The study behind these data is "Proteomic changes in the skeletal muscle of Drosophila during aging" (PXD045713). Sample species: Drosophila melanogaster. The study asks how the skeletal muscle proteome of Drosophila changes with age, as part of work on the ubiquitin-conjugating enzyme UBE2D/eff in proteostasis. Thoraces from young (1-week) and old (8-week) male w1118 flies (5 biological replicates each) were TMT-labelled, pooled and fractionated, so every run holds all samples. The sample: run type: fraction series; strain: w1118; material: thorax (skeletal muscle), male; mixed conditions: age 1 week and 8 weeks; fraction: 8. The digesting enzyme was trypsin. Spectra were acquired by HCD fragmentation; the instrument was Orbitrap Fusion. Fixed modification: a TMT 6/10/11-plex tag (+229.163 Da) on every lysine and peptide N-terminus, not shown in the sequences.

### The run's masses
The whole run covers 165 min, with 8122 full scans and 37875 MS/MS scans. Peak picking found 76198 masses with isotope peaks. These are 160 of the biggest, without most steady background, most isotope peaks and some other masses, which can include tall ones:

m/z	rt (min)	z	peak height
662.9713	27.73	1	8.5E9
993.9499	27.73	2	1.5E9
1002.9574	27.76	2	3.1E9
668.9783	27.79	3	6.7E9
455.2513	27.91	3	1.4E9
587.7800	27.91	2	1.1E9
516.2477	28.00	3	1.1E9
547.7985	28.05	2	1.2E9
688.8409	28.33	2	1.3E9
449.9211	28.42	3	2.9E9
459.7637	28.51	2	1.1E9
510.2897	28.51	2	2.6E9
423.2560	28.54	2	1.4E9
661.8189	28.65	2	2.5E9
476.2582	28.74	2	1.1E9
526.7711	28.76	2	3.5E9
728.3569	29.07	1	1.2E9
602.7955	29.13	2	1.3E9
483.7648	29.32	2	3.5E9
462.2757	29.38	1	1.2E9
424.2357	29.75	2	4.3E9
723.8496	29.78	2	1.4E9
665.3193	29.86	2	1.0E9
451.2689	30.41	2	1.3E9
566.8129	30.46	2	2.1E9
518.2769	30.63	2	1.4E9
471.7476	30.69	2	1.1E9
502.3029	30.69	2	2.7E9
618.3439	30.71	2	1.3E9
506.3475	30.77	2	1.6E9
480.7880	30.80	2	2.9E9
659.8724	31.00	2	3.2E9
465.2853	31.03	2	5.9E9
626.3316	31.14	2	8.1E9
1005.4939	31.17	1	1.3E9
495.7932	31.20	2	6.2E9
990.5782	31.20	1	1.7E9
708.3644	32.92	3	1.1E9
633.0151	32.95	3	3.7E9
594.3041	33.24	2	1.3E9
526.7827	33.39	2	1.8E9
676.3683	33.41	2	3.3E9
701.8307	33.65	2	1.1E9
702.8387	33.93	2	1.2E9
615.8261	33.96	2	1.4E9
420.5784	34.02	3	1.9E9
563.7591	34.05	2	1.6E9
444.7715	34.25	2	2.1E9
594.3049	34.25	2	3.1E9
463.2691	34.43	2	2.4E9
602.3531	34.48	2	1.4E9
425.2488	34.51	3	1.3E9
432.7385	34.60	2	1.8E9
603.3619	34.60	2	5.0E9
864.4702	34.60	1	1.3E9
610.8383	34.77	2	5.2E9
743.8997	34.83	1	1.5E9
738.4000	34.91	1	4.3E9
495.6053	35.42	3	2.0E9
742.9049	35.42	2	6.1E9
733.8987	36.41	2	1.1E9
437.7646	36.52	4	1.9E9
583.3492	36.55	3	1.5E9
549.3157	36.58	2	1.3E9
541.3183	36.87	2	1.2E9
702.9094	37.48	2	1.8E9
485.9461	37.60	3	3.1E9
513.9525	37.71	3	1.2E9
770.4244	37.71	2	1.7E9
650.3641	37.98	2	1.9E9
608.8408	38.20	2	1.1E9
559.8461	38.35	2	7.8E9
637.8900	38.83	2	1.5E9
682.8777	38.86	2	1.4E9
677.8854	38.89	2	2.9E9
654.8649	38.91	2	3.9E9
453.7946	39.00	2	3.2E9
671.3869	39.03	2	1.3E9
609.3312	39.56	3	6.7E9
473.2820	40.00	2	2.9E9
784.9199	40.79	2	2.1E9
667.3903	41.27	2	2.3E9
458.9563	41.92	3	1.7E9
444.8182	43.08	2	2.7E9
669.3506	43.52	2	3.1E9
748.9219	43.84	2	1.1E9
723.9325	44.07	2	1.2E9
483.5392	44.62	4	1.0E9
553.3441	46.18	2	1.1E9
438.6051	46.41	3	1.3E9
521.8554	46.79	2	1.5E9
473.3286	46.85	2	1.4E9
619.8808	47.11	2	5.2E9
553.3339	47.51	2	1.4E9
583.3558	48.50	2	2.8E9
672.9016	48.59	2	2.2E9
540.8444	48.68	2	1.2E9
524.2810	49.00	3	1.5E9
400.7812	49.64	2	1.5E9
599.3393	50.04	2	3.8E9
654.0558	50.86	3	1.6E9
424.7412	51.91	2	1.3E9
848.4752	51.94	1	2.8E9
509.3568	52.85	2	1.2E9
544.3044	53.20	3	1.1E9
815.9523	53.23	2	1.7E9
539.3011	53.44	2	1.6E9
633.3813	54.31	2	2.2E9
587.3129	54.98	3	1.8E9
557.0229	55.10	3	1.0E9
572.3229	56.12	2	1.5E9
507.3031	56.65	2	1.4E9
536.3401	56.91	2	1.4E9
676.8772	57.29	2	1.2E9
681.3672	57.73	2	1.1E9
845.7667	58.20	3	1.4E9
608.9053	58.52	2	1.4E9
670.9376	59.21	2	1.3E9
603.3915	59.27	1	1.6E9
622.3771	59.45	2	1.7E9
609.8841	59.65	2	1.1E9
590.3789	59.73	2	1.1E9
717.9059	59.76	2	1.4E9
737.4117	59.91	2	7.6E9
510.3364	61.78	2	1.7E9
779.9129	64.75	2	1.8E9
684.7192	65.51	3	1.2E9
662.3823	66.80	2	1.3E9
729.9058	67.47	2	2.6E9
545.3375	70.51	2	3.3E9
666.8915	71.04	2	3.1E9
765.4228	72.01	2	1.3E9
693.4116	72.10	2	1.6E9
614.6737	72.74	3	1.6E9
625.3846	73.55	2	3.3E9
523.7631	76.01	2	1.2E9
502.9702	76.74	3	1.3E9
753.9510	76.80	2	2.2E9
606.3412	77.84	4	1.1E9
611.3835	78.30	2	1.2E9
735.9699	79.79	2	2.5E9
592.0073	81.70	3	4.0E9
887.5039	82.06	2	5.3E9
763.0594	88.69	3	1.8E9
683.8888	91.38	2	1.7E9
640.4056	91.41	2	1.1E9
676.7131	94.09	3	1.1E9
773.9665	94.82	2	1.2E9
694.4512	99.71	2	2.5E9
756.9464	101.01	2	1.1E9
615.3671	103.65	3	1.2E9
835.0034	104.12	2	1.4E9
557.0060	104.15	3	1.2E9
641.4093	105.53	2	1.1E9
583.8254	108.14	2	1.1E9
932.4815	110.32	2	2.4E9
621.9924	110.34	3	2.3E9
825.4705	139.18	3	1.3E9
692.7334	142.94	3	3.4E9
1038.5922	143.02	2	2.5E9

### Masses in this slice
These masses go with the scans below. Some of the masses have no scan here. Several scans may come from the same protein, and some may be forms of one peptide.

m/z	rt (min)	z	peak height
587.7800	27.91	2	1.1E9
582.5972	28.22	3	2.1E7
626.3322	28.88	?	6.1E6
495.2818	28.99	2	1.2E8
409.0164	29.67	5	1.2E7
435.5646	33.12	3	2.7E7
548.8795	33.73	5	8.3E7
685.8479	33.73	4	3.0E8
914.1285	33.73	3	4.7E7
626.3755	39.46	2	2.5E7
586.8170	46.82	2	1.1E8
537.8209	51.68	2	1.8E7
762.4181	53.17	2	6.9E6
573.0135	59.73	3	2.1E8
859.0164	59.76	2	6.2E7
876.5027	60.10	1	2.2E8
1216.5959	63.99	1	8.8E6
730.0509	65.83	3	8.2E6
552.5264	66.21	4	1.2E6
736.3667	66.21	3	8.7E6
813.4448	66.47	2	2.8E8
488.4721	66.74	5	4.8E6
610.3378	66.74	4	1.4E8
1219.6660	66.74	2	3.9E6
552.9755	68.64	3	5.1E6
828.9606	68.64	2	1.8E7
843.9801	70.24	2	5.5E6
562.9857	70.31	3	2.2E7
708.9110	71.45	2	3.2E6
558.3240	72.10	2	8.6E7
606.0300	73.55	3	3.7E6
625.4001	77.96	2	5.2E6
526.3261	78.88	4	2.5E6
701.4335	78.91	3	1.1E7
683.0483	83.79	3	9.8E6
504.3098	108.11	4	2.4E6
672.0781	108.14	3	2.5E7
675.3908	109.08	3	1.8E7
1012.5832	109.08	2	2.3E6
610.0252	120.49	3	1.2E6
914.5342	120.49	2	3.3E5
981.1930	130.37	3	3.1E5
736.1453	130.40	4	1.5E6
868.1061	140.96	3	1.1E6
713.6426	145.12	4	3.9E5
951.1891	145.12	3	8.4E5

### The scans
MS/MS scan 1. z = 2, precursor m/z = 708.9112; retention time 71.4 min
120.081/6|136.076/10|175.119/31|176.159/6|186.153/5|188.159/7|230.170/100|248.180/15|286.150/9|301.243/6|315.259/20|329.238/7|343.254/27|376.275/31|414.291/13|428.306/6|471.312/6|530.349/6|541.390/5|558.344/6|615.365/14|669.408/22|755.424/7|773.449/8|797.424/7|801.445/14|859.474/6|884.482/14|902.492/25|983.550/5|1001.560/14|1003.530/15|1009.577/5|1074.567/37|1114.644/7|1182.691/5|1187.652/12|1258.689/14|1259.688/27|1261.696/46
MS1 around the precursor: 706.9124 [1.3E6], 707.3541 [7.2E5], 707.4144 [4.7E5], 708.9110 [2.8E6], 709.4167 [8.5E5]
Fragment matches:
y1+: 175.119
whole tag: 230.170
y2-NH3+: 286.150
a1+: 315.259
b1+: 343.254
b2+: 414.291
b3+: 471.312
a4+: 530.349
b4+: 558.344
b5+: 615.365
a6+: 773.449
b6+: 801.445
y7+: 859.474
b7-H2O+: 884.482
b7+: 902.492
b8-H2O+: 983.550
b8+: 1001.560
y9+: 1003.530
y10+: 1074.567
b9+: 1114.644
Candidate: LAGSGWTVIQR (99%)

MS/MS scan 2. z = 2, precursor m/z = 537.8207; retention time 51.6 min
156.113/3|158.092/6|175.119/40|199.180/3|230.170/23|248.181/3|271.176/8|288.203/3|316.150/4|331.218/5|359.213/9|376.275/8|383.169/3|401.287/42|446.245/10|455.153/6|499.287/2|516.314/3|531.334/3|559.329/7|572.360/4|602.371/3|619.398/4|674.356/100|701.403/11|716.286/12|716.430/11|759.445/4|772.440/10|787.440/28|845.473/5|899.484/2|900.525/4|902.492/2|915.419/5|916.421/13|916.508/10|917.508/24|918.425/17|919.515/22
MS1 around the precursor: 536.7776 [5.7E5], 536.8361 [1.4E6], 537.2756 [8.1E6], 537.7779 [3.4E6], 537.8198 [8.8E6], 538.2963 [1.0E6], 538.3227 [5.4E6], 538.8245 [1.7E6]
Fragment matches:
y1-NH3+: 158.092
y1+: 175.119
whole tag: 230.170
y2-NH3+: 271.176
y2+: 288.203
internal SID: 316.150
a1+: 331.218
b1+: 359.213
y3+: 401.287
b2+: 446.245
y4-NH3+: 499.287
y4+: 516.314
a3+: 531.334
b3+: 559.329
b4+: 674.356
y6+: 716.430
a5+: 759.445
b5+: 787.440
b6+: 900.525
Candidate: ESIDIIR (98%)

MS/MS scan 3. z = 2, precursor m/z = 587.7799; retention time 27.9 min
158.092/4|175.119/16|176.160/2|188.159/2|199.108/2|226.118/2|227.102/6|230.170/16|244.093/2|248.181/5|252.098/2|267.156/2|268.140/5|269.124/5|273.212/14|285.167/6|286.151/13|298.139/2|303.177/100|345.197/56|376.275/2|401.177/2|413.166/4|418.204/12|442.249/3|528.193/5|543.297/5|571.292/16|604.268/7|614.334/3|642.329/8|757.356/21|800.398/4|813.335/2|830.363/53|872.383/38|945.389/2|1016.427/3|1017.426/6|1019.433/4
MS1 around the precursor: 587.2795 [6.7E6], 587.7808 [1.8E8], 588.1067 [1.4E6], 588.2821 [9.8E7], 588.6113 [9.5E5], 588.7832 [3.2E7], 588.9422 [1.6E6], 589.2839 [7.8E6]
Fragment matches:
y1-NH3+: 158.092
y1+: 175.119
internal PE-CO: 199.108
internal PE: 227.102
whole tag: 230.170
internal DQ: 244.093
y2-H2O+: 285.167
y2-NH3+: 286.151
internal PEA: 298.139
y2+: 303.177
b1+: 345.197
y3-NH3+: 401.177
internal PEAD: 413.166
y3+: 418.204
b2+: 442.249
internal PEADD: 528.193
a3+: 543.297
b3+: 571.292
y5+: 604.268
a4+: 614.334
b4+: 642.329
b5+: 757.356
y7-NH3+: 813.335
y7+: 830.363
b6+: 872.383
Candidate: DPEADDQR (99%)

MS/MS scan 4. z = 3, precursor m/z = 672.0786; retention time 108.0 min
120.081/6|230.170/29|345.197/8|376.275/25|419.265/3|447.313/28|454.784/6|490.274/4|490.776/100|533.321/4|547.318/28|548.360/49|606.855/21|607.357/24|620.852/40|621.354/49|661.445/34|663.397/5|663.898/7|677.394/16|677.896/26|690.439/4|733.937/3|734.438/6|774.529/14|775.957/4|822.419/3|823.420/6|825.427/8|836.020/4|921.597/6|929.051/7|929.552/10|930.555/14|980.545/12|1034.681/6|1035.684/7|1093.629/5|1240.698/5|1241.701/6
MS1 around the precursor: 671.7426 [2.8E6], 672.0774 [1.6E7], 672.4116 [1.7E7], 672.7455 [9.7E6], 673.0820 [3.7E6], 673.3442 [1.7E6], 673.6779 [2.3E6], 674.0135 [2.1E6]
Fragment matches:
imm F: 120.081
whole tag: 230.170
b1+: 345.197
y1+: 376.275
y2+: 447.313
b4++: 490.776
b5++: 547.318
y3+: 548.360
b6++: 620.852
b6++ iso1: 621.354
y4+: 661.445
b7++: 677.394
b7++ iso1: 677.896
b8++: 733.937
y5+: 774.529
y6+: 921.597
b4+: 980.545
y7+: 1034.681
y7+ iso1: 1035.684
b5+: 1093.629
b6+: 1240.698
b6+ iso1: 1241.701
Candidate: DKYDLFLLTAK (99%)

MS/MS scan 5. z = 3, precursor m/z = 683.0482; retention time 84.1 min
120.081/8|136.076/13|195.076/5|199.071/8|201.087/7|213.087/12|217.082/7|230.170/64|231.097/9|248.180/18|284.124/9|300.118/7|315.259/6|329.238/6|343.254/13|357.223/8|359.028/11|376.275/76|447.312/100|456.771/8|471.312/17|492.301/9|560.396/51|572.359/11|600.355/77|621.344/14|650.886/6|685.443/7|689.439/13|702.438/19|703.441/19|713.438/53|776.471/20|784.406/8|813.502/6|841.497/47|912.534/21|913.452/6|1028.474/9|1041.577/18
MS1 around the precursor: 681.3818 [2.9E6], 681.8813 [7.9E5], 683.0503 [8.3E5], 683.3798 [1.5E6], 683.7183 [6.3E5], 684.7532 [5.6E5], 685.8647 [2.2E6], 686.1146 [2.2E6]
Fragment matches:
internal ES-H2O: 199.071
internal AE: 201.087
internal ET-H2O: 213.087
internal ES: 217.082
whole tag: 230.170
internal ET: 231.097
a1+: 315.259
b1+: 343.254
y1+: 376.275
y2+: 447.312
b2+: 471.312
y3+: 560.396
a3+: 572.359
b3+: 600.355
a4+: 685.443
y4+: 689.439
b4+: 713.438
y5+: 776.471
a5+: 813.502
b5+: 841.497
b6+: 912.534
b7+: 1041.577
Candidate: LQEIQAETESELAK (99%)

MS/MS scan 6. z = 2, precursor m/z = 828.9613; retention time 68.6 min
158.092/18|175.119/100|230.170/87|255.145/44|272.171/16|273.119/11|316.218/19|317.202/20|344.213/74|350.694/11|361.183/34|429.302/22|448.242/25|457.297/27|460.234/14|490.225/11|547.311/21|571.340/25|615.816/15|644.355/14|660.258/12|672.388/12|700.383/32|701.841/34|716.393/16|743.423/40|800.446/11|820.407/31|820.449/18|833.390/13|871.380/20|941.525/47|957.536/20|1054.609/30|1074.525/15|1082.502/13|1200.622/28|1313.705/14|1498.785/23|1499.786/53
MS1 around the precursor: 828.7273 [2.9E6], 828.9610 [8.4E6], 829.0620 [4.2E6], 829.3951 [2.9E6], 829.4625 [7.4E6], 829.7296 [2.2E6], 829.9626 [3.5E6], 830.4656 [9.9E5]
Fragment matches:
y1-NH3+: 158.092
y1+: 175.119
whole tag: 230.170
y2-NH3+: 273.119
a1+: 316.218
b1+: 344.213
y3+: 361.183
a2+: 429.302
b2+: 457.297
y4+: 490.225
b3+: 571.340
a4+: 672.388
b4+: 700.383
y6+: 716.393
parent-NH3++: 820.449
b6+: 941.525
y8+: 957.536
b7+: 1054.609
y10+: 1200.622
y11+: 1313.705
Candidate: NINEQILIEADR (99%)

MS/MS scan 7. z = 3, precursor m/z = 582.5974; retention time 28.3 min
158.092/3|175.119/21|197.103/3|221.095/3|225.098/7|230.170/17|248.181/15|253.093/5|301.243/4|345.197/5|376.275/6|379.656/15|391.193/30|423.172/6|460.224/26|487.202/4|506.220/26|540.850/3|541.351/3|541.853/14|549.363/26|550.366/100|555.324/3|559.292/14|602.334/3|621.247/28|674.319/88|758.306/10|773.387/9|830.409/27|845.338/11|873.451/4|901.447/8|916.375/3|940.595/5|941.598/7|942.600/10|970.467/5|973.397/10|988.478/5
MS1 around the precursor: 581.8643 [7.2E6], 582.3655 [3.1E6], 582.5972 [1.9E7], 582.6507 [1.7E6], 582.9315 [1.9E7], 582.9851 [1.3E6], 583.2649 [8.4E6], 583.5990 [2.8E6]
Fragment matches:
y1-NH3+: 158.092
y1+: 175.119
internal SH-CO: 197.103
internal SH: 225.098
whole tag: 230.170
internal HD: 253.093
b1+: 345.197
y6++: 379.656
y3+: 391.193
y7++: 423.172
b2+: 460.224
y9++: 487.202
y4+: 506.220
b3+: 559.292
y5+: 621.247
b4+: 674.319
y6+: 758.306
b5+: 773.387
b6+: 830.409
y7+: 845.338
a7+: 873.451
b7+: 901.447
y8+: 916.375
b8-H2O+: 970.467
y9+: 973.397
b8+: 988.478
Candidate: DDVDVGASHDDSER (99%)

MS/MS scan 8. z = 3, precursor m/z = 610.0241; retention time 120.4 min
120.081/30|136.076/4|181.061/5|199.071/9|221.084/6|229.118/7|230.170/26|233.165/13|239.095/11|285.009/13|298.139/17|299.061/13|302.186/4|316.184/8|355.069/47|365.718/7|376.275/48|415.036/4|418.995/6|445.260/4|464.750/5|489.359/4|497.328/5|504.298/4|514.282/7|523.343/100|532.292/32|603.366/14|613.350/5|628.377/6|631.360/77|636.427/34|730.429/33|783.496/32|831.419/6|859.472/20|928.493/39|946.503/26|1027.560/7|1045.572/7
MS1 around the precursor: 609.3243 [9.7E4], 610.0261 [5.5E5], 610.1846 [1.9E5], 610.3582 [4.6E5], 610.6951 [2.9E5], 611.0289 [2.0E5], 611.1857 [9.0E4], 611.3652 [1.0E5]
Fragment matches:
imm F: 120.081
internal VE: 229.118
whole tag: 230.170
y1+: 376.275
b2+: 445.260
a3+: 504.298
b3-H2O+: 514.282
y2+: 523.343
b3+: 532.292
a4+: 603.366
b4-H2O+: 613.350
b4+: 631.360
y3+: 636.427
b5+: 730.429
y4+: 783.496
b6+: 859.472
b7-H2O+: 928.493
b7+: 946.503
b8-H2O+: 1027.560
b8+: 1045.572
Candidate: TNSVVESVFIFK (99%)

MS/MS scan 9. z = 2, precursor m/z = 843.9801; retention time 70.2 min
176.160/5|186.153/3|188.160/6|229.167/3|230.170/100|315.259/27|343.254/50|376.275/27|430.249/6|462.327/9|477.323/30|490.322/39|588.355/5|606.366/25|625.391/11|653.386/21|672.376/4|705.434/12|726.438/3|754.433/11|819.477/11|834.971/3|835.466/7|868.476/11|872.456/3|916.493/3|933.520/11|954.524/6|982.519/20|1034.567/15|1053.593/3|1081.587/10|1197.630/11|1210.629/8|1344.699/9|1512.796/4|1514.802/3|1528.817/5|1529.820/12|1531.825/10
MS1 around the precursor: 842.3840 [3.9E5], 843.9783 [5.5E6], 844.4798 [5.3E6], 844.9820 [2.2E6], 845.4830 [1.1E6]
Fragment matches:
whole tag: 230.170
a1+: 315.259
b1+: 343.254
y1+: 376.275
a2+: 462.327
y2+: 477.323
b2+: 490.322
y3-H2O+: 588.355
y3+: 606.366
a3+: 625.391
b3+: 653.386
y4+: 705.434
a4+: 726.438
b4+: 754.433
y5+: 819.477
parent-H2O++: 834.971
parent-NH3++: 835.466
b5+: 868.476
y6-NH3+: 916.493
y6+: 933.520
a6+: 954.524
b6+: 982.519
y7+: 1034.567
a7+: 1053.593
b7+: 1081.587
y8+: 1197.630
b8+: 1210.629
y9+: 1344.699
Candidate: LFYTNNVETK (99%)

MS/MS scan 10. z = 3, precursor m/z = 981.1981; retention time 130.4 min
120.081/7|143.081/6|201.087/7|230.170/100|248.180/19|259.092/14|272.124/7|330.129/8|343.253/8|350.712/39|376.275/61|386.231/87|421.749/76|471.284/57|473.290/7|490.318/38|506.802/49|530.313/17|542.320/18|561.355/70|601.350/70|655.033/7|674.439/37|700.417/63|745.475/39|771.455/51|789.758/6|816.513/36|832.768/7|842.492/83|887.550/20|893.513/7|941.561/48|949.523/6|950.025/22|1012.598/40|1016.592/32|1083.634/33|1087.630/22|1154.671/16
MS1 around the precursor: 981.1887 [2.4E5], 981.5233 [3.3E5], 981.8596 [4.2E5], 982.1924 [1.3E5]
Fragment matches:
internal AA: 143.081
internal AE: 201.087
whole tag: 230.170
internal EE: 259.092
internal AAE: 272.124
internal AEE: 330.129
y1+: 376.275
y2-NH3+: 473.290
y2+: 490.318
b4+: 530.313
y3+: 561.355
b5+: 601.350
y4+: 674.439
b6+: 700.417
y5+: 745.475
b7+: 771.455
y6+: 816.513
b8+: 842.492
y7+: 887.550
b9+: 941.561
b10+: 1012.598
y8+: 1016.592
b11+: 1083.634
y9+: 1087.630
b12+: 1154.671
Candidate: GTAAAVAAVAAAEEEANQAEAAALANK (90%)

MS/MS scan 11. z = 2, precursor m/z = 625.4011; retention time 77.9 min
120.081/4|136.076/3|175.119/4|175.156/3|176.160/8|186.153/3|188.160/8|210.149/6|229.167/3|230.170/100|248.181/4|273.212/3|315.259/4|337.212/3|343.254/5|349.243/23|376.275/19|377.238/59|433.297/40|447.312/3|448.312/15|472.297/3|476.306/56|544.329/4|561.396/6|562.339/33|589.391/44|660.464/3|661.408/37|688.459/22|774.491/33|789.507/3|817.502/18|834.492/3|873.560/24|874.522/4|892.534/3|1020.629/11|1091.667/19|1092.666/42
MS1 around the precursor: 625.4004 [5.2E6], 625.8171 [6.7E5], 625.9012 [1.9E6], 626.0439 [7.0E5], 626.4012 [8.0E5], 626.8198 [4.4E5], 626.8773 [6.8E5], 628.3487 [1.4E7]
Fragment matches:
imm F: 120.081
whole tag: 230.170
a1+: 349.243
y1+: 376.275
b1+: 377.238
y2+: 433.297
a2+: 448.312
b2+: 476.306
y3-H2O+: 544.329
a3+: 561.396
y3+: 562.339
b3+: 589.391
a4+: 660.464
y4+: 661.408
b4+: 688.459
y5+: 774.491
a5+: 789.507
b5+: 817.502
y6+: 873.560
b6+: 874.522
Candidate: FVIVEGK (99%)

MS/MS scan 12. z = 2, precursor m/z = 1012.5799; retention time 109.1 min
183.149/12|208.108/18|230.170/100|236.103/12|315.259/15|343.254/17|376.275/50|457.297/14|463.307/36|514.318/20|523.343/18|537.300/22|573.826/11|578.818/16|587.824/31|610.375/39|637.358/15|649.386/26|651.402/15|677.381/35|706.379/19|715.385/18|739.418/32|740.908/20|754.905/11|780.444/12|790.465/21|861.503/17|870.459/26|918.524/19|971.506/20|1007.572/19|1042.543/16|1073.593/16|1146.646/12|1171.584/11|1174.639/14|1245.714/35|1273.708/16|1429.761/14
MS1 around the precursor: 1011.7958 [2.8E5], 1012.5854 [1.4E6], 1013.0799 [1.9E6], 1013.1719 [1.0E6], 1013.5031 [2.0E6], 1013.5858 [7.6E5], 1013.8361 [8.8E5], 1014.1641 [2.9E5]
Fragment matches:
whole tag: 230.170
a1+: 315.259
b1+: 343.254
y1+: 376.275
b2+: 457.297
b3+: 514.318
y2+: 523.343
y9-NH3++: 573.826
a4+: 649.386
y3+: 651.402
b4+: 677.381
y4+: 780.444
b5+: 790.465
b6+: 861.503
b7+: 918.524
y7+: 1007.572
Candidate: LNGYLAGVGGIEQFK (99%)

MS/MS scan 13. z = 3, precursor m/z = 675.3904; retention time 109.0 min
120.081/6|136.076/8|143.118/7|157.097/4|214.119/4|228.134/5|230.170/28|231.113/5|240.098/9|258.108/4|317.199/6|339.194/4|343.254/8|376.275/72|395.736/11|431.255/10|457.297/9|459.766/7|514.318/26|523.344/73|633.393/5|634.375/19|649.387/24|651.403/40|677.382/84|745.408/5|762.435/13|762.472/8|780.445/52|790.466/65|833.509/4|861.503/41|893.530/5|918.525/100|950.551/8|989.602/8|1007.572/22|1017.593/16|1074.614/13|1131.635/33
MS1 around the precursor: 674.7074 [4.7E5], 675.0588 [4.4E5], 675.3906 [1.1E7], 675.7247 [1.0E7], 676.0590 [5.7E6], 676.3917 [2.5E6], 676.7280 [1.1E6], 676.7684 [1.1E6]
The same neutral mass as scan 12, in a different charge state and at about the same time. Recurring here: that scan's b5+, b6+, b7+, y1+, y2+, y3+, y4+ and y7+.
Fragment matches:
imm F: 120.081
imm Y: 136.076
internal GV: 157.097
internal GVG: 214.119
internal AGV: 228.134
whole tag: 230.170
internal EQ-H2O: 240.098
internal EQ: 258.108
b1+: 343.254
y1+: 376.275
b2+: 457.297
b3+: 514.318
y2+: 523.344
y3-H2O+: 633.393
y3-NH3+: 634.375
a4+: 649.387
y3+: 651.403
b4+: 677.382
y4-H2O+: 762.435
a5+: 762.472
y4+: 780.445
b5+: 790.466
a6+: 833.509
b6+: 861.503
y5+: 893.530
b7+: 918.525
y6+: 950.551
a8+: 989.602
y7+: 1007.572
b8+: 1017.593
b9+: 1074.614
b10+: 1131.635
Candidate: LNGYLAGVGGIEQFK (99%)

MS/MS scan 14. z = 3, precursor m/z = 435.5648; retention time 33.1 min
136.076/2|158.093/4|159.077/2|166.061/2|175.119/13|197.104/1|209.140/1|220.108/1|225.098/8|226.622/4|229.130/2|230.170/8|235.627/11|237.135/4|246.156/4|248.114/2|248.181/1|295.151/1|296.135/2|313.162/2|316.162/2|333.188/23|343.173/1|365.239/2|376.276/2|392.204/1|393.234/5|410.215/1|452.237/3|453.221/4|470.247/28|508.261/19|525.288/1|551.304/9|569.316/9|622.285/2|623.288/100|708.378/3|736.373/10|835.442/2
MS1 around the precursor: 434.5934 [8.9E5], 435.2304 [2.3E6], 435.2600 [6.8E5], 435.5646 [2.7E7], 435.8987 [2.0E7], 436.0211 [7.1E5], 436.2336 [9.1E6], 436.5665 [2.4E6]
Fragment matches:
imm Y: 136.076
y1-NH3+: 158.093
internal SA: 159.077
y1+: 175.119
internal HS-CO: 197.104
internal VH-CO: 209.140
internal HS: 225.098
y4-H2O++: 226.622
y2-NH3+: 229.130
whole tag: 230.170
y4++: 235.627
internal VH: 237.135
y2+: 246.156
internal HSA: 296.135
y3-NH3+: 316.162
y3+: 333.188
a1+: 365.239
b1+: 393.234
y4-H2O+: 452.237
y4-NH3+: 453.221
y4+: 470.247
b2+: 508.261
y5-H2O+: 551.304
y5+: 569.316
b3+: 623.288
a4+: 708.378
b4+: 736.373
b5+: 835.442
Candidate: YDDIVHSAR (99%)

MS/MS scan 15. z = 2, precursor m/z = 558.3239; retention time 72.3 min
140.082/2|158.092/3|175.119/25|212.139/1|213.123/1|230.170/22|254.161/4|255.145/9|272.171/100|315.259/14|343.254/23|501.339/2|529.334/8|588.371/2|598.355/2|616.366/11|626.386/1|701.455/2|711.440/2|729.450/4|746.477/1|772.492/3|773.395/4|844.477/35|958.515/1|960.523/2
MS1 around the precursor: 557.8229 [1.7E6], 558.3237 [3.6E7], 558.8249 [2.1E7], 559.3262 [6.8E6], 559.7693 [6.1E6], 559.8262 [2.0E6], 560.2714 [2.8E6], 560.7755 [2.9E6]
Fragment matches:
y1-NH3+: 158.092
y1+: 175.119
whole tag: 230.170
y2-H2O+: 254.161
y2-NH3+: 255.145
y2+: 272.171
a1+: 315.259
b1+: 343.254
a2+: 501.339
b2+: 529.334
a3+: 588.371
b3-H2O+: 598.355
b3+: 616.366
a4+: 701.455
b4-H2O+: 711.440
b4+: 729.450
y6+: 773.395
b5+: 844.477
Candidate: IWSIDPR (99%)

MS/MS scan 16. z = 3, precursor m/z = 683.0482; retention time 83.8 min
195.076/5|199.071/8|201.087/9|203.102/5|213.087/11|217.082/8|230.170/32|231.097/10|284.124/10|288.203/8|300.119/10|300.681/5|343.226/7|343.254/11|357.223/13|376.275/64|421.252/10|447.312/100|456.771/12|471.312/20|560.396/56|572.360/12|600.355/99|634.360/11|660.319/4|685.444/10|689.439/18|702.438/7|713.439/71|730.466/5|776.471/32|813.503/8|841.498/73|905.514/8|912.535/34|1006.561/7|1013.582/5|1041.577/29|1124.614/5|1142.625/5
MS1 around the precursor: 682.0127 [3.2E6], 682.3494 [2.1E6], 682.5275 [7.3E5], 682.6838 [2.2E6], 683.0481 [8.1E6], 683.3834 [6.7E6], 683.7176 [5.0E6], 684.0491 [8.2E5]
Same precursor as scan 5 and at about the same time. Recurring here: scan 5's b5+, b6+, b7+, y1+, y2+, y3+, y4+ and y5+.
Fragment matches:
internal ES-H2O: 199.071
internal AE: 201.087
internal ET-CO: 203.102
internal ET-H2O: 213.087
internal ES: 217.082
whole tag: 230.170
internal ET: 231.097
b1+: 343.254
y1+: 376.275
y2+: 447.312
b2+: 471.312
y3+: 560.396
a3+: 572.360
b3+: 600.355
a4+: 685.444
y4+: 689.439
b4+: 713.439
y5+: 776.471
a5+: 813.503
b5+: 841.498
y6+: 905.514
b6+: 912.535
y7+: 1006.561
a7+: 1013.582
b7+: 1041.577
b8-H2O+: 1124.614
b8+: 1142.625
Candidate: LQEIQAETESELAK (99%)

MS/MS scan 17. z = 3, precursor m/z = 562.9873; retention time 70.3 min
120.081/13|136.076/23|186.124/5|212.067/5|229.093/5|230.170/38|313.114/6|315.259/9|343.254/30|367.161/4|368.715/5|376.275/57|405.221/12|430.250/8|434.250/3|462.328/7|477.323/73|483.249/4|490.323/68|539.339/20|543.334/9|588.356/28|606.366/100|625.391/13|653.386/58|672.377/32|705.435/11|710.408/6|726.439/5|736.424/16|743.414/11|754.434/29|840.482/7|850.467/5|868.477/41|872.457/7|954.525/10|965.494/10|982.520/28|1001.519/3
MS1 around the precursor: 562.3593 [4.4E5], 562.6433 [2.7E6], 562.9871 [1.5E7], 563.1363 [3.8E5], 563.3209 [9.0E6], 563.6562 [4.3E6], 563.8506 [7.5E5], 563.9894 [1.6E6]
Same neutral mass as scan 9, at another charge and at about the same time. Shared peaks include scan 9's b3+, b4+, b5+, b6+, y1+, y2+, y3+ and y4+.
Fragment matches:
imm F: 120.081
imm Y: 136.076
internal NN: 229.093
whole tag: 230.170
a1+: 315.259
b1+: 343.254
y1+: 376.275
a2+: 462.328
y2+: 477.323
b2+: 490.323
y3-H2O+: 588.356
y3+: 606.366
a3+: 625.391
b3+: 653.386
y4+: 705.435
a4+: 726.439
b4-H2O+: 736.424
b4+: 754.434
a5+: 840.482
b5-H2O+: 850.467
b5+: 868.477
a6+: 954.525
b6-NH3+: 965.494
b6+: 982.520
Candidate: LFYTNNVETK (99%)
Likely interfering peptide: AELEAEAGFYK [z=3] - b2+ 430.250, y2+ 539.339, b3+ 543.334, b4+ 672.377, b5+ 743.414, b6+ 872.457

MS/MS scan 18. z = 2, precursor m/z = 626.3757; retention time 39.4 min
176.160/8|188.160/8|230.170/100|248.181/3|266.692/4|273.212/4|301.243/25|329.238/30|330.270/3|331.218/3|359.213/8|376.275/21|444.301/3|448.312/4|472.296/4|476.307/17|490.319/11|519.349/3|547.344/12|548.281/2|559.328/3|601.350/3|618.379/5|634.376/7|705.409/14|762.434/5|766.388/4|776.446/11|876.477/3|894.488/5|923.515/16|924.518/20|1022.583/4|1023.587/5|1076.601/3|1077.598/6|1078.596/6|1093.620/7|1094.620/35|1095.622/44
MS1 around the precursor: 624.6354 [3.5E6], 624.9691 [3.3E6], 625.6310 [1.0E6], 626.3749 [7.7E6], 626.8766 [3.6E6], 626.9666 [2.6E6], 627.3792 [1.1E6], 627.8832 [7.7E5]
Fragment matches:
whole tag: 230.170
a1+: 301.243
b1+: 329.238
y1+: 376.275
a2+: 448.312
b2+: 476.307
y2+: 490.319
a3+: 519.349
b3+: 547.344
y3-NH3+: 601.350
y3+: 618.379
b4+: 634.376
y4+: 705.409
b5+: 762.434
y5+: 776.446
b6+: 876.477
y6+: 923.515
Candidate: VFASQNK (99%)

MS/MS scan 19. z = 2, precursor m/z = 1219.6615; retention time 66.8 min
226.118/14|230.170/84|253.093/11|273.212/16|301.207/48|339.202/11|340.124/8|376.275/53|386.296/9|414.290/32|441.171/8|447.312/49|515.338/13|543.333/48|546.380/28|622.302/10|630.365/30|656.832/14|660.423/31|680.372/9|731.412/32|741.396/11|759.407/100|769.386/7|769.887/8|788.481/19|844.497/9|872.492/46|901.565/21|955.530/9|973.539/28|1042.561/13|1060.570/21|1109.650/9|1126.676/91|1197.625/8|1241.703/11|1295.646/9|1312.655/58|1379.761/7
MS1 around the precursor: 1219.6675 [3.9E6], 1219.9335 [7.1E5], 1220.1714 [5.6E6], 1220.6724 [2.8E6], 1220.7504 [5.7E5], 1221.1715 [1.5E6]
Fragment matches:
internal PQ: 226.118
whole tag: 230.170
internal HD: 253.093
a1+: 273.212
b1+: 301.207
internal PQL: 339.202
internal SHD: 340.124
y1+: 376.275
a2+: 386.296
b2+: 414.290
internal TSHD: 441.171
y2+: 447.312
a3+: 515.338
b3+: 543.333
y3+: 546.380
b4+: 630.365
b10++: 656.832
y4+: 660.423
internal PQLQNV: 680.372
a5+: 731.412
b5-H2O+: 741.396
b5+: 759.407
b12++: 769.386
b12++ iso1: 769.887
y5+: 788.481
a6+: 844.497
b6+: 872.492
y6+: 901.565
b7-H2O+: 955.530
b7+: 973.539
b8-H2O+: 1042.561
b8+: 1060.570
y8-NH3+: 1109.650
y8+: 1126.676
b9+: 1197.625
y9+: 1241.703
b10+: 1312.655
Candidate: ALESEITSHDPQLQNVAK (90%)

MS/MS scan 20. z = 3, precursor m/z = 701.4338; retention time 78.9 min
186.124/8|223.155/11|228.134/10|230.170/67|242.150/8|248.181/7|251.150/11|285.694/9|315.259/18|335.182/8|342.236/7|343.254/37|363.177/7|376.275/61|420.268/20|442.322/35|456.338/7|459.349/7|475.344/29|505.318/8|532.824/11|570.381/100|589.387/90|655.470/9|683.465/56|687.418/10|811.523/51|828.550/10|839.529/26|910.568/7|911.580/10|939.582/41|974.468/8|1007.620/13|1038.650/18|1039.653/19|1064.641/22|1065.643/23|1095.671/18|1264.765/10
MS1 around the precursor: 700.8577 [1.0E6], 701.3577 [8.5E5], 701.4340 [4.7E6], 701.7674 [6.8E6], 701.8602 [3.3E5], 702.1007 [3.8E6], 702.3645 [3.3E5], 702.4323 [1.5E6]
Fragment matches:
internal HL-CO: 223.155
internal VQ: 228.134
whole tag: 230.170
internal QI: 242.150
internal HL: 251.150
a1+: 315.259
b1+: 343.254
internal GPAH: 363.177
y1+: 376.275
y5++: 420.268
b2+: 442.322
y2+: 475.344
y8++: 532.824
b3+: 570.381
y3+: 589.387
a4+: 655.470
b4+: 683.465
b5+: 811.523
y5+: 839.529
y6+: 910.568
b6+: 939.582
y7+: 1007.620
b7+: 1038.650
b7+ iso1: 1039.653
y8+: 1064.641
y8+ iso1: 1065.643
b8+: 1095.671
Candidate: IVQIQQVGPAHLNVK (99%)

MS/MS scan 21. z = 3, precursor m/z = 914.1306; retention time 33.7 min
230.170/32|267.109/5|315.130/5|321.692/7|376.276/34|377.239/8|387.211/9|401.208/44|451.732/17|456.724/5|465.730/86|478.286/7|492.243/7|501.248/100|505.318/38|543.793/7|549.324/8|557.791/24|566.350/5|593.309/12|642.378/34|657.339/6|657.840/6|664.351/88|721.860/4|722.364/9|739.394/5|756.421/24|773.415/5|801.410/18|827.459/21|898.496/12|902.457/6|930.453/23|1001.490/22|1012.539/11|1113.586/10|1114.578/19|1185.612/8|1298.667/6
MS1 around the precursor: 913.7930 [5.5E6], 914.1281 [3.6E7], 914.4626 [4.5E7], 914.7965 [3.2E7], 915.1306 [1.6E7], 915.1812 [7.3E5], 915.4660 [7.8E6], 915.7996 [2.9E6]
Fragment matches:
whole tag: 230.170
internal HE: 267.109
internal QEG: 315.130
y3++: 321.692
y1+: 376.276
b1+: 377.239
b5++: 401.208
b6-H2O++: 456.724
b6++: 465.730
b2+: 478.286
b7-H2O++: 492.243
b7++: 501.248
y2+: 505.318
b3+: 549.324
b8++: 557.791
b9++: 593.309
y3+: 642.378
b10++: 657.339
b10++ iso1: 657.840
b4+: 664.351
b11++: 721.860
y4-NH3+: 739.394
y4+: 756.421
a5+: 773.415
b5+: 801.410
y5+: 827.459
y6+: 898.496
a6+: 902.457
b6+: 930.453
b7+: 1001.490
y7+: 1012.539
y8+: 1113.586
b8+: 1114.578
b9+: 1185.612
y10+: 1298.667
Candidate: FTADHEALAQEGQTNAANHEK (99%)

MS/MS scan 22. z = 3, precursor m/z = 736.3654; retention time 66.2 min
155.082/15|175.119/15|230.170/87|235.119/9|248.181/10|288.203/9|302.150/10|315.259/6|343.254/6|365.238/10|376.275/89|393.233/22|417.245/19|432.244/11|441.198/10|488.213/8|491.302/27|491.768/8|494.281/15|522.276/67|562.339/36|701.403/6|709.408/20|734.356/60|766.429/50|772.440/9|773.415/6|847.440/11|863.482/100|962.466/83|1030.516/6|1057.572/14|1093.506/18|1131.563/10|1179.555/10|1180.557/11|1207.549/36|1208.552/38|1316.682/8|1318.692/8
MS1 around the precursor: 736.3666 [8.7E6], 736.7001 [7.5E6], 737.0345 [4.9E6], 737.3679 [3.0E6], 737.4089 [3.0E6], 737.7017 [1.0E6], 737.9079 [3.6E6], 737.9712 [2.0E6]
Fragment matches:
internal PG: 155.082
whole tag: 230.170
internal HP: 235.119
internal PGF: 302.150
a1+: 365.238
y1+: 376.275
b1+: 393.233
y6++: 432.244
internal PDLD: 441.198
internal PGFAD: 488.213
y2+: 491.302
y7-H2O++: 491.768
a2+: 494.281
b2+: 522.276
y3+: 562.339
y4+: 709.408
b4+: 734.356
y5+: 766.429
b5+: 847.440
y6+: 863.482
b6+: 962.466
b7+: 1093.506
a8+: 1179.555
a8+ iso1: 1180.557
b8+: 1207.549
b8+ iso1: 1208.552
Candidate: YEPDLDMNHPGFADK (99%)

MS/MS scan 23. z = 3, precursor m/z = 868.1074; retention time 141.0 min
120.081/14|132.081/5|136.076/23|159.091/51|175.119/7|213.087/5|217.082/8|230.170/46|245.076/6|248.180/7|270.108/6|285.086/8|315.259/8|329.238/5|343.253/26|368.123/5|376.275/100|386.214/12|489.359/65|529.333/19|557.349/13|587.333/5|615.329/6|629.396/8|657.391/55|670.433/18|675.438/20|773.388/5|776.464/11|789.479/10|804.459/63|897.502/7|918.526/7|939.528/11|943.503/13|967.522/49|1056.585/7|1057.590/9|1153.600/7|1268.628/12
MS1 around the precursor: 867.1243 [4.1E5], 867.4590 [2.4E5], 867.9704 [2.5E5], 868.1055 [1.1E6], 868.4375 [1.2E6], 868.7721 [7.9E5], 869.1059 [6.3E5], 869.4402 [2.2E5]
Fragment matches:
imm F: 120.081
imm Y: 136.076
imm W: 159.091
internal DT: 217.082
whole tag: 230.170
internal DE: 245.076
a1+: 315.259
b1+: 343.253
y1+: 376.275
y2+: 489.359
b2+: 529.333
a3+: 629.396
b3+: 657.391
y3+: 675.438
a4+: 776.464
y4+: 789.479
b4+: 804.459
y5+: 918.526
a5+: 939.528
b5+: 967.522
b6+: 1153.600
b7+: 1268.628
Candidate: LWQFYWDTADEENWIK (99%)

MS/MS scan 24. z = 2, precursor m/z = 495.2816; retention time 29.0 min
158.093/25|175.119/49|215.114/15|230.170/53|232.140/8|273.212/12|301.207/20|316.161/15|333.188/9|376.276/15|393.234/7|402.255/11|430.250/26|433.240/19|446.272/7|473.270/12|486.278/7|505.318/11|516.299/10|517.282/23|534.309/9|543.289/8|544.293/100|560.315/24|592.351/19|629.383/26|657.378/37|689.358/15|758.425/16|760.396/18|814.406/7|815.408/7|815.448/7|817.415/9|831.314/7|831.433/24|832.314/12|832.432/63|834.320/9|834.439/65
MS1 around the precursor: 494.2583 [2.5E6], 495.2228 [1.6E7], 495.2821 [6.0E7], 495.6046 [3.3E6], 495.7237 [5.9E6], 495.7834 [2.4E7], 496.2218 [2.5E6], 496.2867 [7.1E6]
Fragment matches:
y1-NH3+: 158.093
y1+: 175.119
y2-NH3+: 215.114
whole tag: 230.170
y2+: 232.140
a1+: 273.212
b1+: 301.207
y3-NH3+: 316.161
y3+: 333.188
a2+: 402.255
b2+: 430.250
y4+: 446.272
parent-H2O++: 486.278
a3+: 516.299
y5-NH3+: 543.289
b3+: 544.293
y5+: 560.315
a4+: 629.383
b4+: 657.378
y6+: 689.358
b5+: 758.425
b6+: 815.448
Candidate: AENITGR (99%)

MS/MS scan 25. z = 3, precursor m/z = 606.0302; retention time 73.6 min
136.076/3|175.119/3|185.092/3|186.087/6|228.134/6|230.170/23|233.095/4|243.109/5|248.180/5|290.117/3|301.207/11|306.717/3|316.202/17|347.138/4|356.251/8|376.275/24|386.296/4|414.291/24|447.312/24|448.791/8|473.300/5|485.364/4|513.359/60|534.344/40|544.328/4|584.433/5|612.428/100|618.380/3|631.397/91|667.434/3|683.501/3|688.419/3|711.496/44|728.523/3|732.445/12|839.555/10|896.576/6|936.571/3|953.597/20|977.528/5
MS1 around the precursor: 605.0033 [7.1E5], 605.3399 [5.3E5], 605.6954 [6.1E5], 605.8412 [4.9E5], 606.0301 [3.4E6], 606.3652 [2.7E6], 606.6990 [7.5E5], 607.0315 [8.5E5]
Fragment matches:
internal PS: 185.092
internal QG: 186.087
internal VQ: 228.134
whole tag: 230.170
internal MT: 233.095
internal QGG: 243.109
internal GMT: 290.117
b1+: 301.207
y4++: 316.202
internal GGMT: 347.138
y1+: 376.275
a2+: 386.296
b2+: 414.291
y2+: 447.312
a3+: 485.364
b3+: 513.359
y3+: 534.344
a4+: 584.433
b4+: 612.428
y4+: 631.397
a5+: 683.501
b5+: 711.496
y5+: 732.445
b6+: 839.555
b7+: 896.576
b8-NH3+: 936.571
b8+: 953.597
y8+: 977.528
Candidate: AIVVVQGGMTPSAK (99%)

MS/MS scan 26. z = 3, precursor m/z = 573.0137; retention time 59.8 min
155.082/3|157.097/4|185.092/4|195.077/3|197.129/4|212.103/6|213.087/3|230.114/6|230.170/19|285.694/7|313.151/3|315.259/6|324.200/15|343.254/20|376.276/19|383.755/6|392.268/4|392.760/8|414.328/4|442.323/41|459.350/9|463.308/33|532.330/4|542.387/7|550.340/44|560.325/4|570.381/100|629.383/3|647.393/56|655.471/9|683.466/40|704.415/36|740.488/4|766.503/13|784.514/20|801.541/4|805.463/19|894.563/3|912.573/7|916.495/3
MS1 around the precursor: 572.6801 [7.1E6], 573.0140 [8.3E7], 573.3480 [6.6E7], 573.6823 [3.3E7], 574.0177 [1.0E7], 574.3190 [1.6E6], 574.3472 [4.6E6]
Fragment matches:
internal GP: 155.082
internal PS-CO: 157.097
internal PS: 185.092
internal TQ-H2O: 212.103
internal TQ: 230.114
whole tag: 230.170
a1+: 315.259
y4++: 324.200
b1+: 343.254
y1+: 376.276
a2+: 414.328
b2+: 442.323
y2+: 463.308
y3-H2O+: 532.330
a3+: 542.387
y3+: 550.340
b3+: 570.381
y4-H2O+: 629.383
y4+: 647.393
a4+: 655.471
b4+: 683.466
y5+: 704.415
b5-H2O+: 766.503
b5+: 784.514
y6+: 805.463
b6-H2O+: 894.563
b6+: 912.573
y7-NH3+: 916.495
Candidate: LVQITQTGPSSK (99%)

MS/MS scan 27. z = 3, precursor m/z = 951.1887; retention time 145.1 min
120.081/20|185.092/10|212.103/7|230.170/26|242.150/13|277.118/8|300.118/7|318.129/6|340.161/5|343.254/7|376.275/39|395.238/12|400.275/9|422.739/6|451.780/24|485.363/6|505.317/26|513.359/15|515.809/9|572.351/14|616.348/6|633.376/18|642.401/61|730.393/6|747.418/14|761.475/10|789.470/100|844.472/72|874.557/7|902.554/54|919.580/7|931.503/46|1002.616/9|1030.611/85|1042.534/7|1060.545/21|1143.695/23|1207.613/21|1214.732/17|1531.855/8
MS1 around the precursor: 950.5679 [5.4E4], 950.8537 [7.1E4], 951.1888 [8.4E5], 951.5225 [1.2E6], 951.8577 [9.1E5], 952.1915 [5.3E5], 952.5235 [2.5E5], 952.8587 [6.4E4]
Fragment matches:
imm F: 120.081
internal SP: 185.092
internal PN: 212.103
whole tag: 230.170
internal LQ: 242.150
internal EF: 277.118
internal TTD-H2O: 300.118
internal TTD: 318.129
internal PNQ: 340.161
b1+: 343.254
y1+: 376.275
b2+: 400.275
y5++: 422.739
a3+: 485.363
y2+: 505.317
b3+: 513.359
y3-NH3+: 616.348
y3+: 633.376
b4+: 642.401
y4-NH3+: 730.393
y4+: 747.418
a5+: 761.475
b5+: 789.470
y5+: 844.472
a6+: 874.557
b6+: 902.554
y6+: 931.503
a7+: 1002.616
b7+: 1030.611
y7-H2O+: 1042.534
y7+: 1060.545
b8+: 1143.695
y8+: 1207.613
b9+: 1214.732
b12+: 1531.855
Candidate: LGIEFLQLATTDIFESPNQEK (99%)

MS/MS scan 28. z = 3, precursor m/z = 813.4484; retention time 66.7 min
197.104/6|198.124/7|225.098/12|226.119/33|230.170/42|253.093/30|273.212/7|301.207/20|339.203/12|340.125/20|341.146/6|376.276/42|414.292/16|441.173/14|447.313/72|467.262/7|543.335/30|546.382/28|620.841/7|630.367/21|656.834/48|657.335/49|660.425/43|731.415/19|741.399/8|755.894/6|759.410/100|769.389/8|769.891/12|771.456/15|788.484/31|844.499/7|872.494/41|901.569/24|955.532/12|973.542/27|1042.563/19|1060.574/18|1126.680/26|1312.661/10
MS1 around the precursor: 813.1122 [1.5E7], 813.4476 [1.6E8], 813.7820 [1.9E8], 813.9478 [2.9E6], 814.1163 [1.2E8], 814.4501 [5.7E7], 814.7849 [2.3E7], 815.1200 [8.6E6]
The same neutral mass as scan 19, in a different charge state and at about the same time. Shared peaks include that scan's b12++, y1+, y2+, y3+, y4+, y5+, y6+ and y8+.
Fragment matches:
internal SH-CO: 197.104
internal PQ-CO: 198.124
internal SH: 225.098
internal PQ: 226.119
whole tag: 230.170
internal HD: 253.093
a1+: 273.212
b1+: 301.207
internal PQL: 339.203
internal SHD: 340.125
internal DPQ: 341.146
y1+: 376.276
b2+: 414.292
internal TSHD: 441.173
y2+: 447.313
internal PQLQ: 467.262
b3+: 543.335
y3+: 546.382
b4+: 630.367
b10++: 656.834
b10++ iso1: 657.335
y4+: 660.425
a5+: 731.415
b5-H2O+: 741.399
b5+: 759.410
b12++: 769.389
b12++ iso1: 769.891
y5-NH3+: 771.456
y5+: 788.484
a6+: 844.499
b6+: 872.494
y6+: 901.569
b7-H2O+: 955.532
b7+: 973.542
b8-H2O+: 1042.563
b8+: 1060.574
y8+: 1126.680
b10+: 1312.661
Candidate: ALESEITSHDPQLQNVAK (99%)

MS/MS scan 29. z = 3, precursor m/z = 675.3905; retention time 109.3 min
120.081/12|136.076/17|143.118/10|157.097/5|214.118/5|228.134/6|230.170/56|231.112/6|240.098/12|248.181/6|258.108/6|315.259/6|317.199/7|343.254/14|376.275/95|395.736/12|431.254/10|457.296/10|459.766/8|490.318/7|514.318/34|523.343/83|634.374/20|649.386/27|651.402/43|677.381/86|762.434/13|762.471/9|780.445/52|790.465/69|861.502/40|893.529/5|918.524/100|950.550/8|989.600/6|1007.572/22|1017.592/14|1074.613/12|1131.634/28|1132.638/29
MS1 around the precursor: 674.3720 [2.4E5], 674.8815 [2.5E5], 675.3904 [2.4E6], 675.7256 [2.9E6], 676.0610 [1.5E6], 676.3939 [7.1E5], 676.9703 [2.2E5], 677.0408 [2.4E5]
Same precursor as scan 13 and at about the same time. Recurring here: that scan's b10+, y1+, y2+, y3+, y4+, y5+, y6+ and y7+.
Fragment matches:
imm F: 120.081
imm Y: 136.076
internal GV: 157.097
internal GVG: 214.118
internal AGV: 228.134
whole tag: 230.170
internal EQ-H2O: 240.098
internal EQ: 258.108
a1+: 315.259
b1+: 343.254
y1+: 376.275
b2+: 457.296
b3+: 514.318
y2+: 523.343
y3-NH3+: 634.374
a4+: 649.386
y3+: 651.402
b4+: 677.381
y4-H2O+: 762.434
a5+: 762.471
y4+: 780.445
b5+: 790.465
b6+: 861.502
y5+: 893.529
b7+: 918.524
y6+: 950.550
a8+: 989.600
y7+: 1007.572
b8+: 1017.592
b9+: 1074.613
b10+: 1131.634
b10+ iso1: 1132.638
Candidate: LNGYLAGVGGIEQFK (99%)

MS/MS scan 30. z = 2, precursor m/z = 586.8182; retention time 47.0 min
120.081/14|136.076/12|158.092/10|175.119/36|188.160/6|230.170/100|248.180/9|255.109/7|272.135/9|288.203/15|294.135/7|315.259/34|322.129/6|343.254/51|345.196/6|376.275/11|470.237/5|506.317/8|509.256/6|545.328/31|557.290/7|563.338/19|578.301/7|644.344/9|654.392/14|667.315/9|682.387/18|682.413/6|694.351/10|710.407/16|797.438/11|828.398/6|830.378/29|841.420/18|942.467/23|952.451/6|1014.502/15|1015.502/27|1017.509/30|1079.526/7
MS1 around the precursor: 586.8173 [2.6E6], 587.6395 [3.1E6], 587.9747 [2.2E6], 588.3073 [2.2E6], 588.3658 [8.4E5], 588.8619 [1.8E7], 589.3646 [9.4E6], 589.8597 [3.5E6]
Fragment matches:
imm F: 120.081
imm Y: 136.076
y1-NH3+: 158.092
y1+: 175.119
whole tag: 230.170
y2-NH3+: 272.135
a1+: 315.259
b1+: 343.254
b2+: 506.317
b3-H2O+: 545.328
b3+: 563.338
parent-NH3++: 578.301
y6+: 667.315
a4+: 682.413
b4+: 710.407
b5+: 797.438
y7+: 830.378
Candidate: IYGFSSNR (99%)

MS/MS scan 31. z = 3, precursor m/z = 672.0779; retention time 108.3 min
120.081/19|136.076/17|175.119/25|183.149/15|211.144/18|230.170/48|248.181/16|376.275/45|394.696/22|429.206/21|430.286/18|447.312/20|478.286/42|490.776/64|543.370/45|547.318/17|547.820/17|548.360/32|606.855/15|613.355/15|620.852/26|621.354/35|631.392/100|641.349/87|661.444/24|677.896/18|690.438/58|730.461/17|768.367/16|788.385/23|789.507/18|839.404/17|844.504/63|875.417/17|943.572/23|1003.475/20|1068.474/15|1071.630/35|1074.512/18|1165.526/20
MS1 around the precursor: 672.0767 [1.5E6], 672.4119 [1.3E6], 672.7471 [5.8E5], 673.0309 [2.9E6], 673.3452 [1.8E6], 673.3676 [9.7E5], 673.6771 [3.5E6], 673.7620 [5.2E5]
The same precursor as scan 4 and at about the same time. Recurring here: that scan's b4++, b5++, b6++, y1+, y2+, y3+ and y4+.
Fragment matches:
imm F: 120.081
imm Y: 136.076
whole tag: 230.170
y1+: 376.275
y2-NH3+: 430.286
y2+: 447.312
b4++: 490.776
b5++: 547.318
b5++ iso1: 547.820
y3+: 548.360
b6++: 620.852
b6++ iso1: 621.354
y4+: 661.444
Candidate: DKYDLFLLTAK (99%)

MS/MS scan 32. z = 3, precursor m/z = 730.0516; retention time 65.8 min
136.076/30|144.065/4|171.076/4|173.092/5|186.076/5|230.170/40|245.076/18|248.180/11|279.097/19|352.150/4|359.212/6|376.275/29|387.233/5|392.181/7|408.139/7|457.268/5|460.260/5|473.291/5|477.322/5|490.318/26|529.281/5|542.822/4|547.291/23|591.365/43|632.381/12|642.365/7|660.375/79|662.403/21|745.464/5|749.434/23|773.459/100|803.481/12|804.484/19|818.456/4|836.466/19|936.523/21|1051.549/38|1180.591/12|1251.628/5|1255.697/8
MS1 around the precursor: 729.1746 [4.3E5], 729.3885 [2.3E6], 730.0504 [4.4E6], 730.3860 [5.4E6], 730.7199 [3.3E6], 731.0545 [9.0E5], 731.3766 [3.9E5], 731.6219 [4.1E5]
Fragment matches:
imm Y: 136.076
internal AT: 173.092
whole tag: 230.170
internal DE: 245.076
internal YD: 279.097
b1+: 359.212
y1+: 376.275
internal LYD: 392.181
internal YDE: 408.139
b2+: 460.260
y2-NH3+: 473.291
y2+: 490.318
b3-H2O+: 529.281
b3+: 547.291
y3+: 591.365
a4+: 632.381
b4-H2O+: 642.365
b4+: 660.375
y4+: 662.403
a5+: 745.464
y5+: 749.434
b5+: 773.459
y6-H2O+: 818.456
y6+: 836.466
b6+: 936.523
b7+: 1051.549
b8+: 1180.591
b9+: 1251.628
Candidate: ETSLLYDEATSSATNK (99%)

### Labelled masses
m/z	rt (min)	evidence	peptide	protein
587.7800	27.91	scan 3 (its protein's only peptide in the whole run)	DPEADDQR	RFeSP (rests on one peptide)
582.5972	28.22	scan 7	DDVDVGASHDDSER	beta-Spec
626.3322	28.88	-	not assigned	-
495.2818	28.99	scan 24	AENITGR	beta-Spec
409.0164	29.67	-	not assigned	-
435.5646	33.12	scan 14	YDDIVHSAR	nompA
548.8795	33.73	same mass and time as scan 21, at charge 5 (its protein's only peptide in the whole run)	FTADHEALAQEGQTNAANHEK	Uch (rests on one peptide)
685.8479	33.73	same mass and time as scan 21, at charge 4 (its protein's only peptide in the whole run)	FTADHEALAQEGQTNAANHEK	Uch (rests on one peptide)
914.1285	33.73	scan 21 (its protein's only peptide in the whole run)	FTADHEALAQEGQTNAANHEK	Uch (rests on one peptide)
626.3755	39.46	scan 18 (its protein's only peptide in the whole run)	VFASQNK	AttA (or a close relative) (rests on one peptide)
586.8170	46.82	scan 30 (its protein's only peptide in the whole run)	IYGFSSNR	Jhbp13 (rests on one peptide)
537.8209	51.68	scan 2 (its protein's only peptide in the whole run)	ESIDIIR	Oat (rests on one peptide)
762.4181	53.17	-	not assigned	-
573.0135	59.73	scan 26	LVQITQTGPSSK	l(2)efl
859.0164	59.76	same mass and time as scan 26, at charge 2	LVQITQTGPSSK	l(2)efl
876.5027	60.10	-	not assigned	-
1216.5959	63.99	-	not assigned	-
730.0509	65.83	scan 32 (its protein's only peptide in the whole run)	ETSLLYDEATSSATNK	Aminopeptidase (Q86NQ5) (rests on one peptide)
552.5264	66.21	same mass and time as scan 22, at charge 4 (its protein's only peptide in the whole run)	YEPDLDMNHPGFADK	ple (rests on one peptide)
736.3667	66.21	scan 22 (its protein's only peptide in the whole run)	YEPDLDMNHPGFADK	ple (rests on one peptide)
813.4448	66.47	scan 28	ALESEITSHDPQLQNVAK	beta-Spec
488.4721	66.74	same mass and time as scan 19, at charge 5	ALESEITSHDPQLQNVAK	beta-Spec
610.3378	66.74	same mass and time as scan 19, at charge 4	ALESEITSHDPQLQNVAK	beta-Spec
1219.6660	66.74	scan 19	ALESEITSHDPQLQNVAK	beta-Spec
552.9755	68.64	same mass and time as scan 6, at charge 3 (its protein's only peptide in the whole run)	NINEQILIEADR	CLIP-190 (rests on one peptide)
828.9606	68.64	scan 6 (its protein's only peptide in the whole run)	NINEQILIEADR	CLIP-190 (rests on one peptide)
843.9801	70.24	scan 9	LFYTNNVETK	PTPMT1
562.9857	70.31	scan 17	LFYTNNVETK	PTPMT1
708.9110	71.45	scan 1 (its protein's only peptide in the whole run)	LAGSGWTVIQR	GH13859p (Q95SM8) (rests on one peptide)
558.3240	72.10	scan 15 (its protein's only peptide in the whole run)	IWSIDPR	Sph35 (rests on one peptide)
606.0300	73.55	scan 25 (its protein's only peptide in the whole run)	AIVVVQGGMTPSAK	Polr2E (rests on one peptide)
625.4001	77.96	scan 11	FVIVEGK	l(2)efl
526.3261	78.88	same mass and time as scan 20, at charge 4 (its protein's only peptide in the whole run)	IVQIQQVGPAHLNVK	Hsp23 (rests on one peptide)
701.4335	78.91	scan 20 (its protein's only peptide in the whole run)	IVQIQQVGPAHLNVK	Hsp23 (rests on one peptide)
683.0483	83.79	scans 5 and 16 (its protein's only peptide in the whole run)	LQEIQAETESELAK	Tango1 (rests on one peptide)
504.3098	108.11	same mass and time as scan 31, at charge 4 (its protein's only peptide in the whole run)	DKYDLFLLTAK	Ubc4 (rests on one peptide)
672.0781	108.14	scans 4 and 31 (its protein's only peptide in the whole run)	DKYDLFLLTAK	Ubc4 (rests on one peptide)
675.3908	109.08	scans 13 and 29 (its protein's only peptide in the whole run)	LNGYLAGVGGIEQFK	MsrA (rests on one peptide)
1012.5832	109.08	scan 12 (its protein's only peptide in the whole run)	LNGYLAGVGGIEQFK	MsrA (rests on one peptide)
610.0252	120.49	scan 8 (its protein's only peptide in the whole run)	TNSVVESVFIFK	dbr (rests on one peptide)
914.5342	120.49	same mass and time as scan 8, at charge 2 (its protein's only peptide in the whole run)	TNSVVESVFIFK	dbr (rests on one peptide)
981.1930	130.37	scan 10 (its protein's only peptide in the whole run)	GTAAAVAAVAAAEEEANQAEAAALANK	mip130 (rests on one peptide)
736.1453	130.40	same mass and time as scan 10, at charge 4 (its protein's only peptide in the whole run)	GTAAAVAAVAAAEEEANQAEAAALANK	mip130 (rests on one peptide)
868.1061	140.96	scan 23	LWQFYWDTADEENWIK	beta-Spec
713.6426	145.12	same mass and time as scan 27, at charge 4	LGIEFLQLATTDIFESPNQEK	PTPMT1
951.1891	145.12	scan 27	LGIEFLQLATTDIFESPNQEK	PTPMT1

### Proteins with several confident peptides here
- Scans 7, 19, 23, 24 and 28: 4 peptides of Spectrin beta chain (beta-Spec, Q00963). These scans cover residues 637-652, 679-696, 1250-1256 and 2127-2140 of its 2291 residues.
- Scans 9, 17 and 27: 2 peptides of Phosphatidylglycerophosphatase and protein-tyrosine phosphatase 1 (PTPMT1, Q86BN8). These scans cover residues 84-104 and 190-199 of its 200 residues.
- Scans 11 and 26: 2 peptides of Protein lethal(2)essential for life (l(2)efl, P82147). These scans cover residues 101-107 and 164-175 of its 187 residues.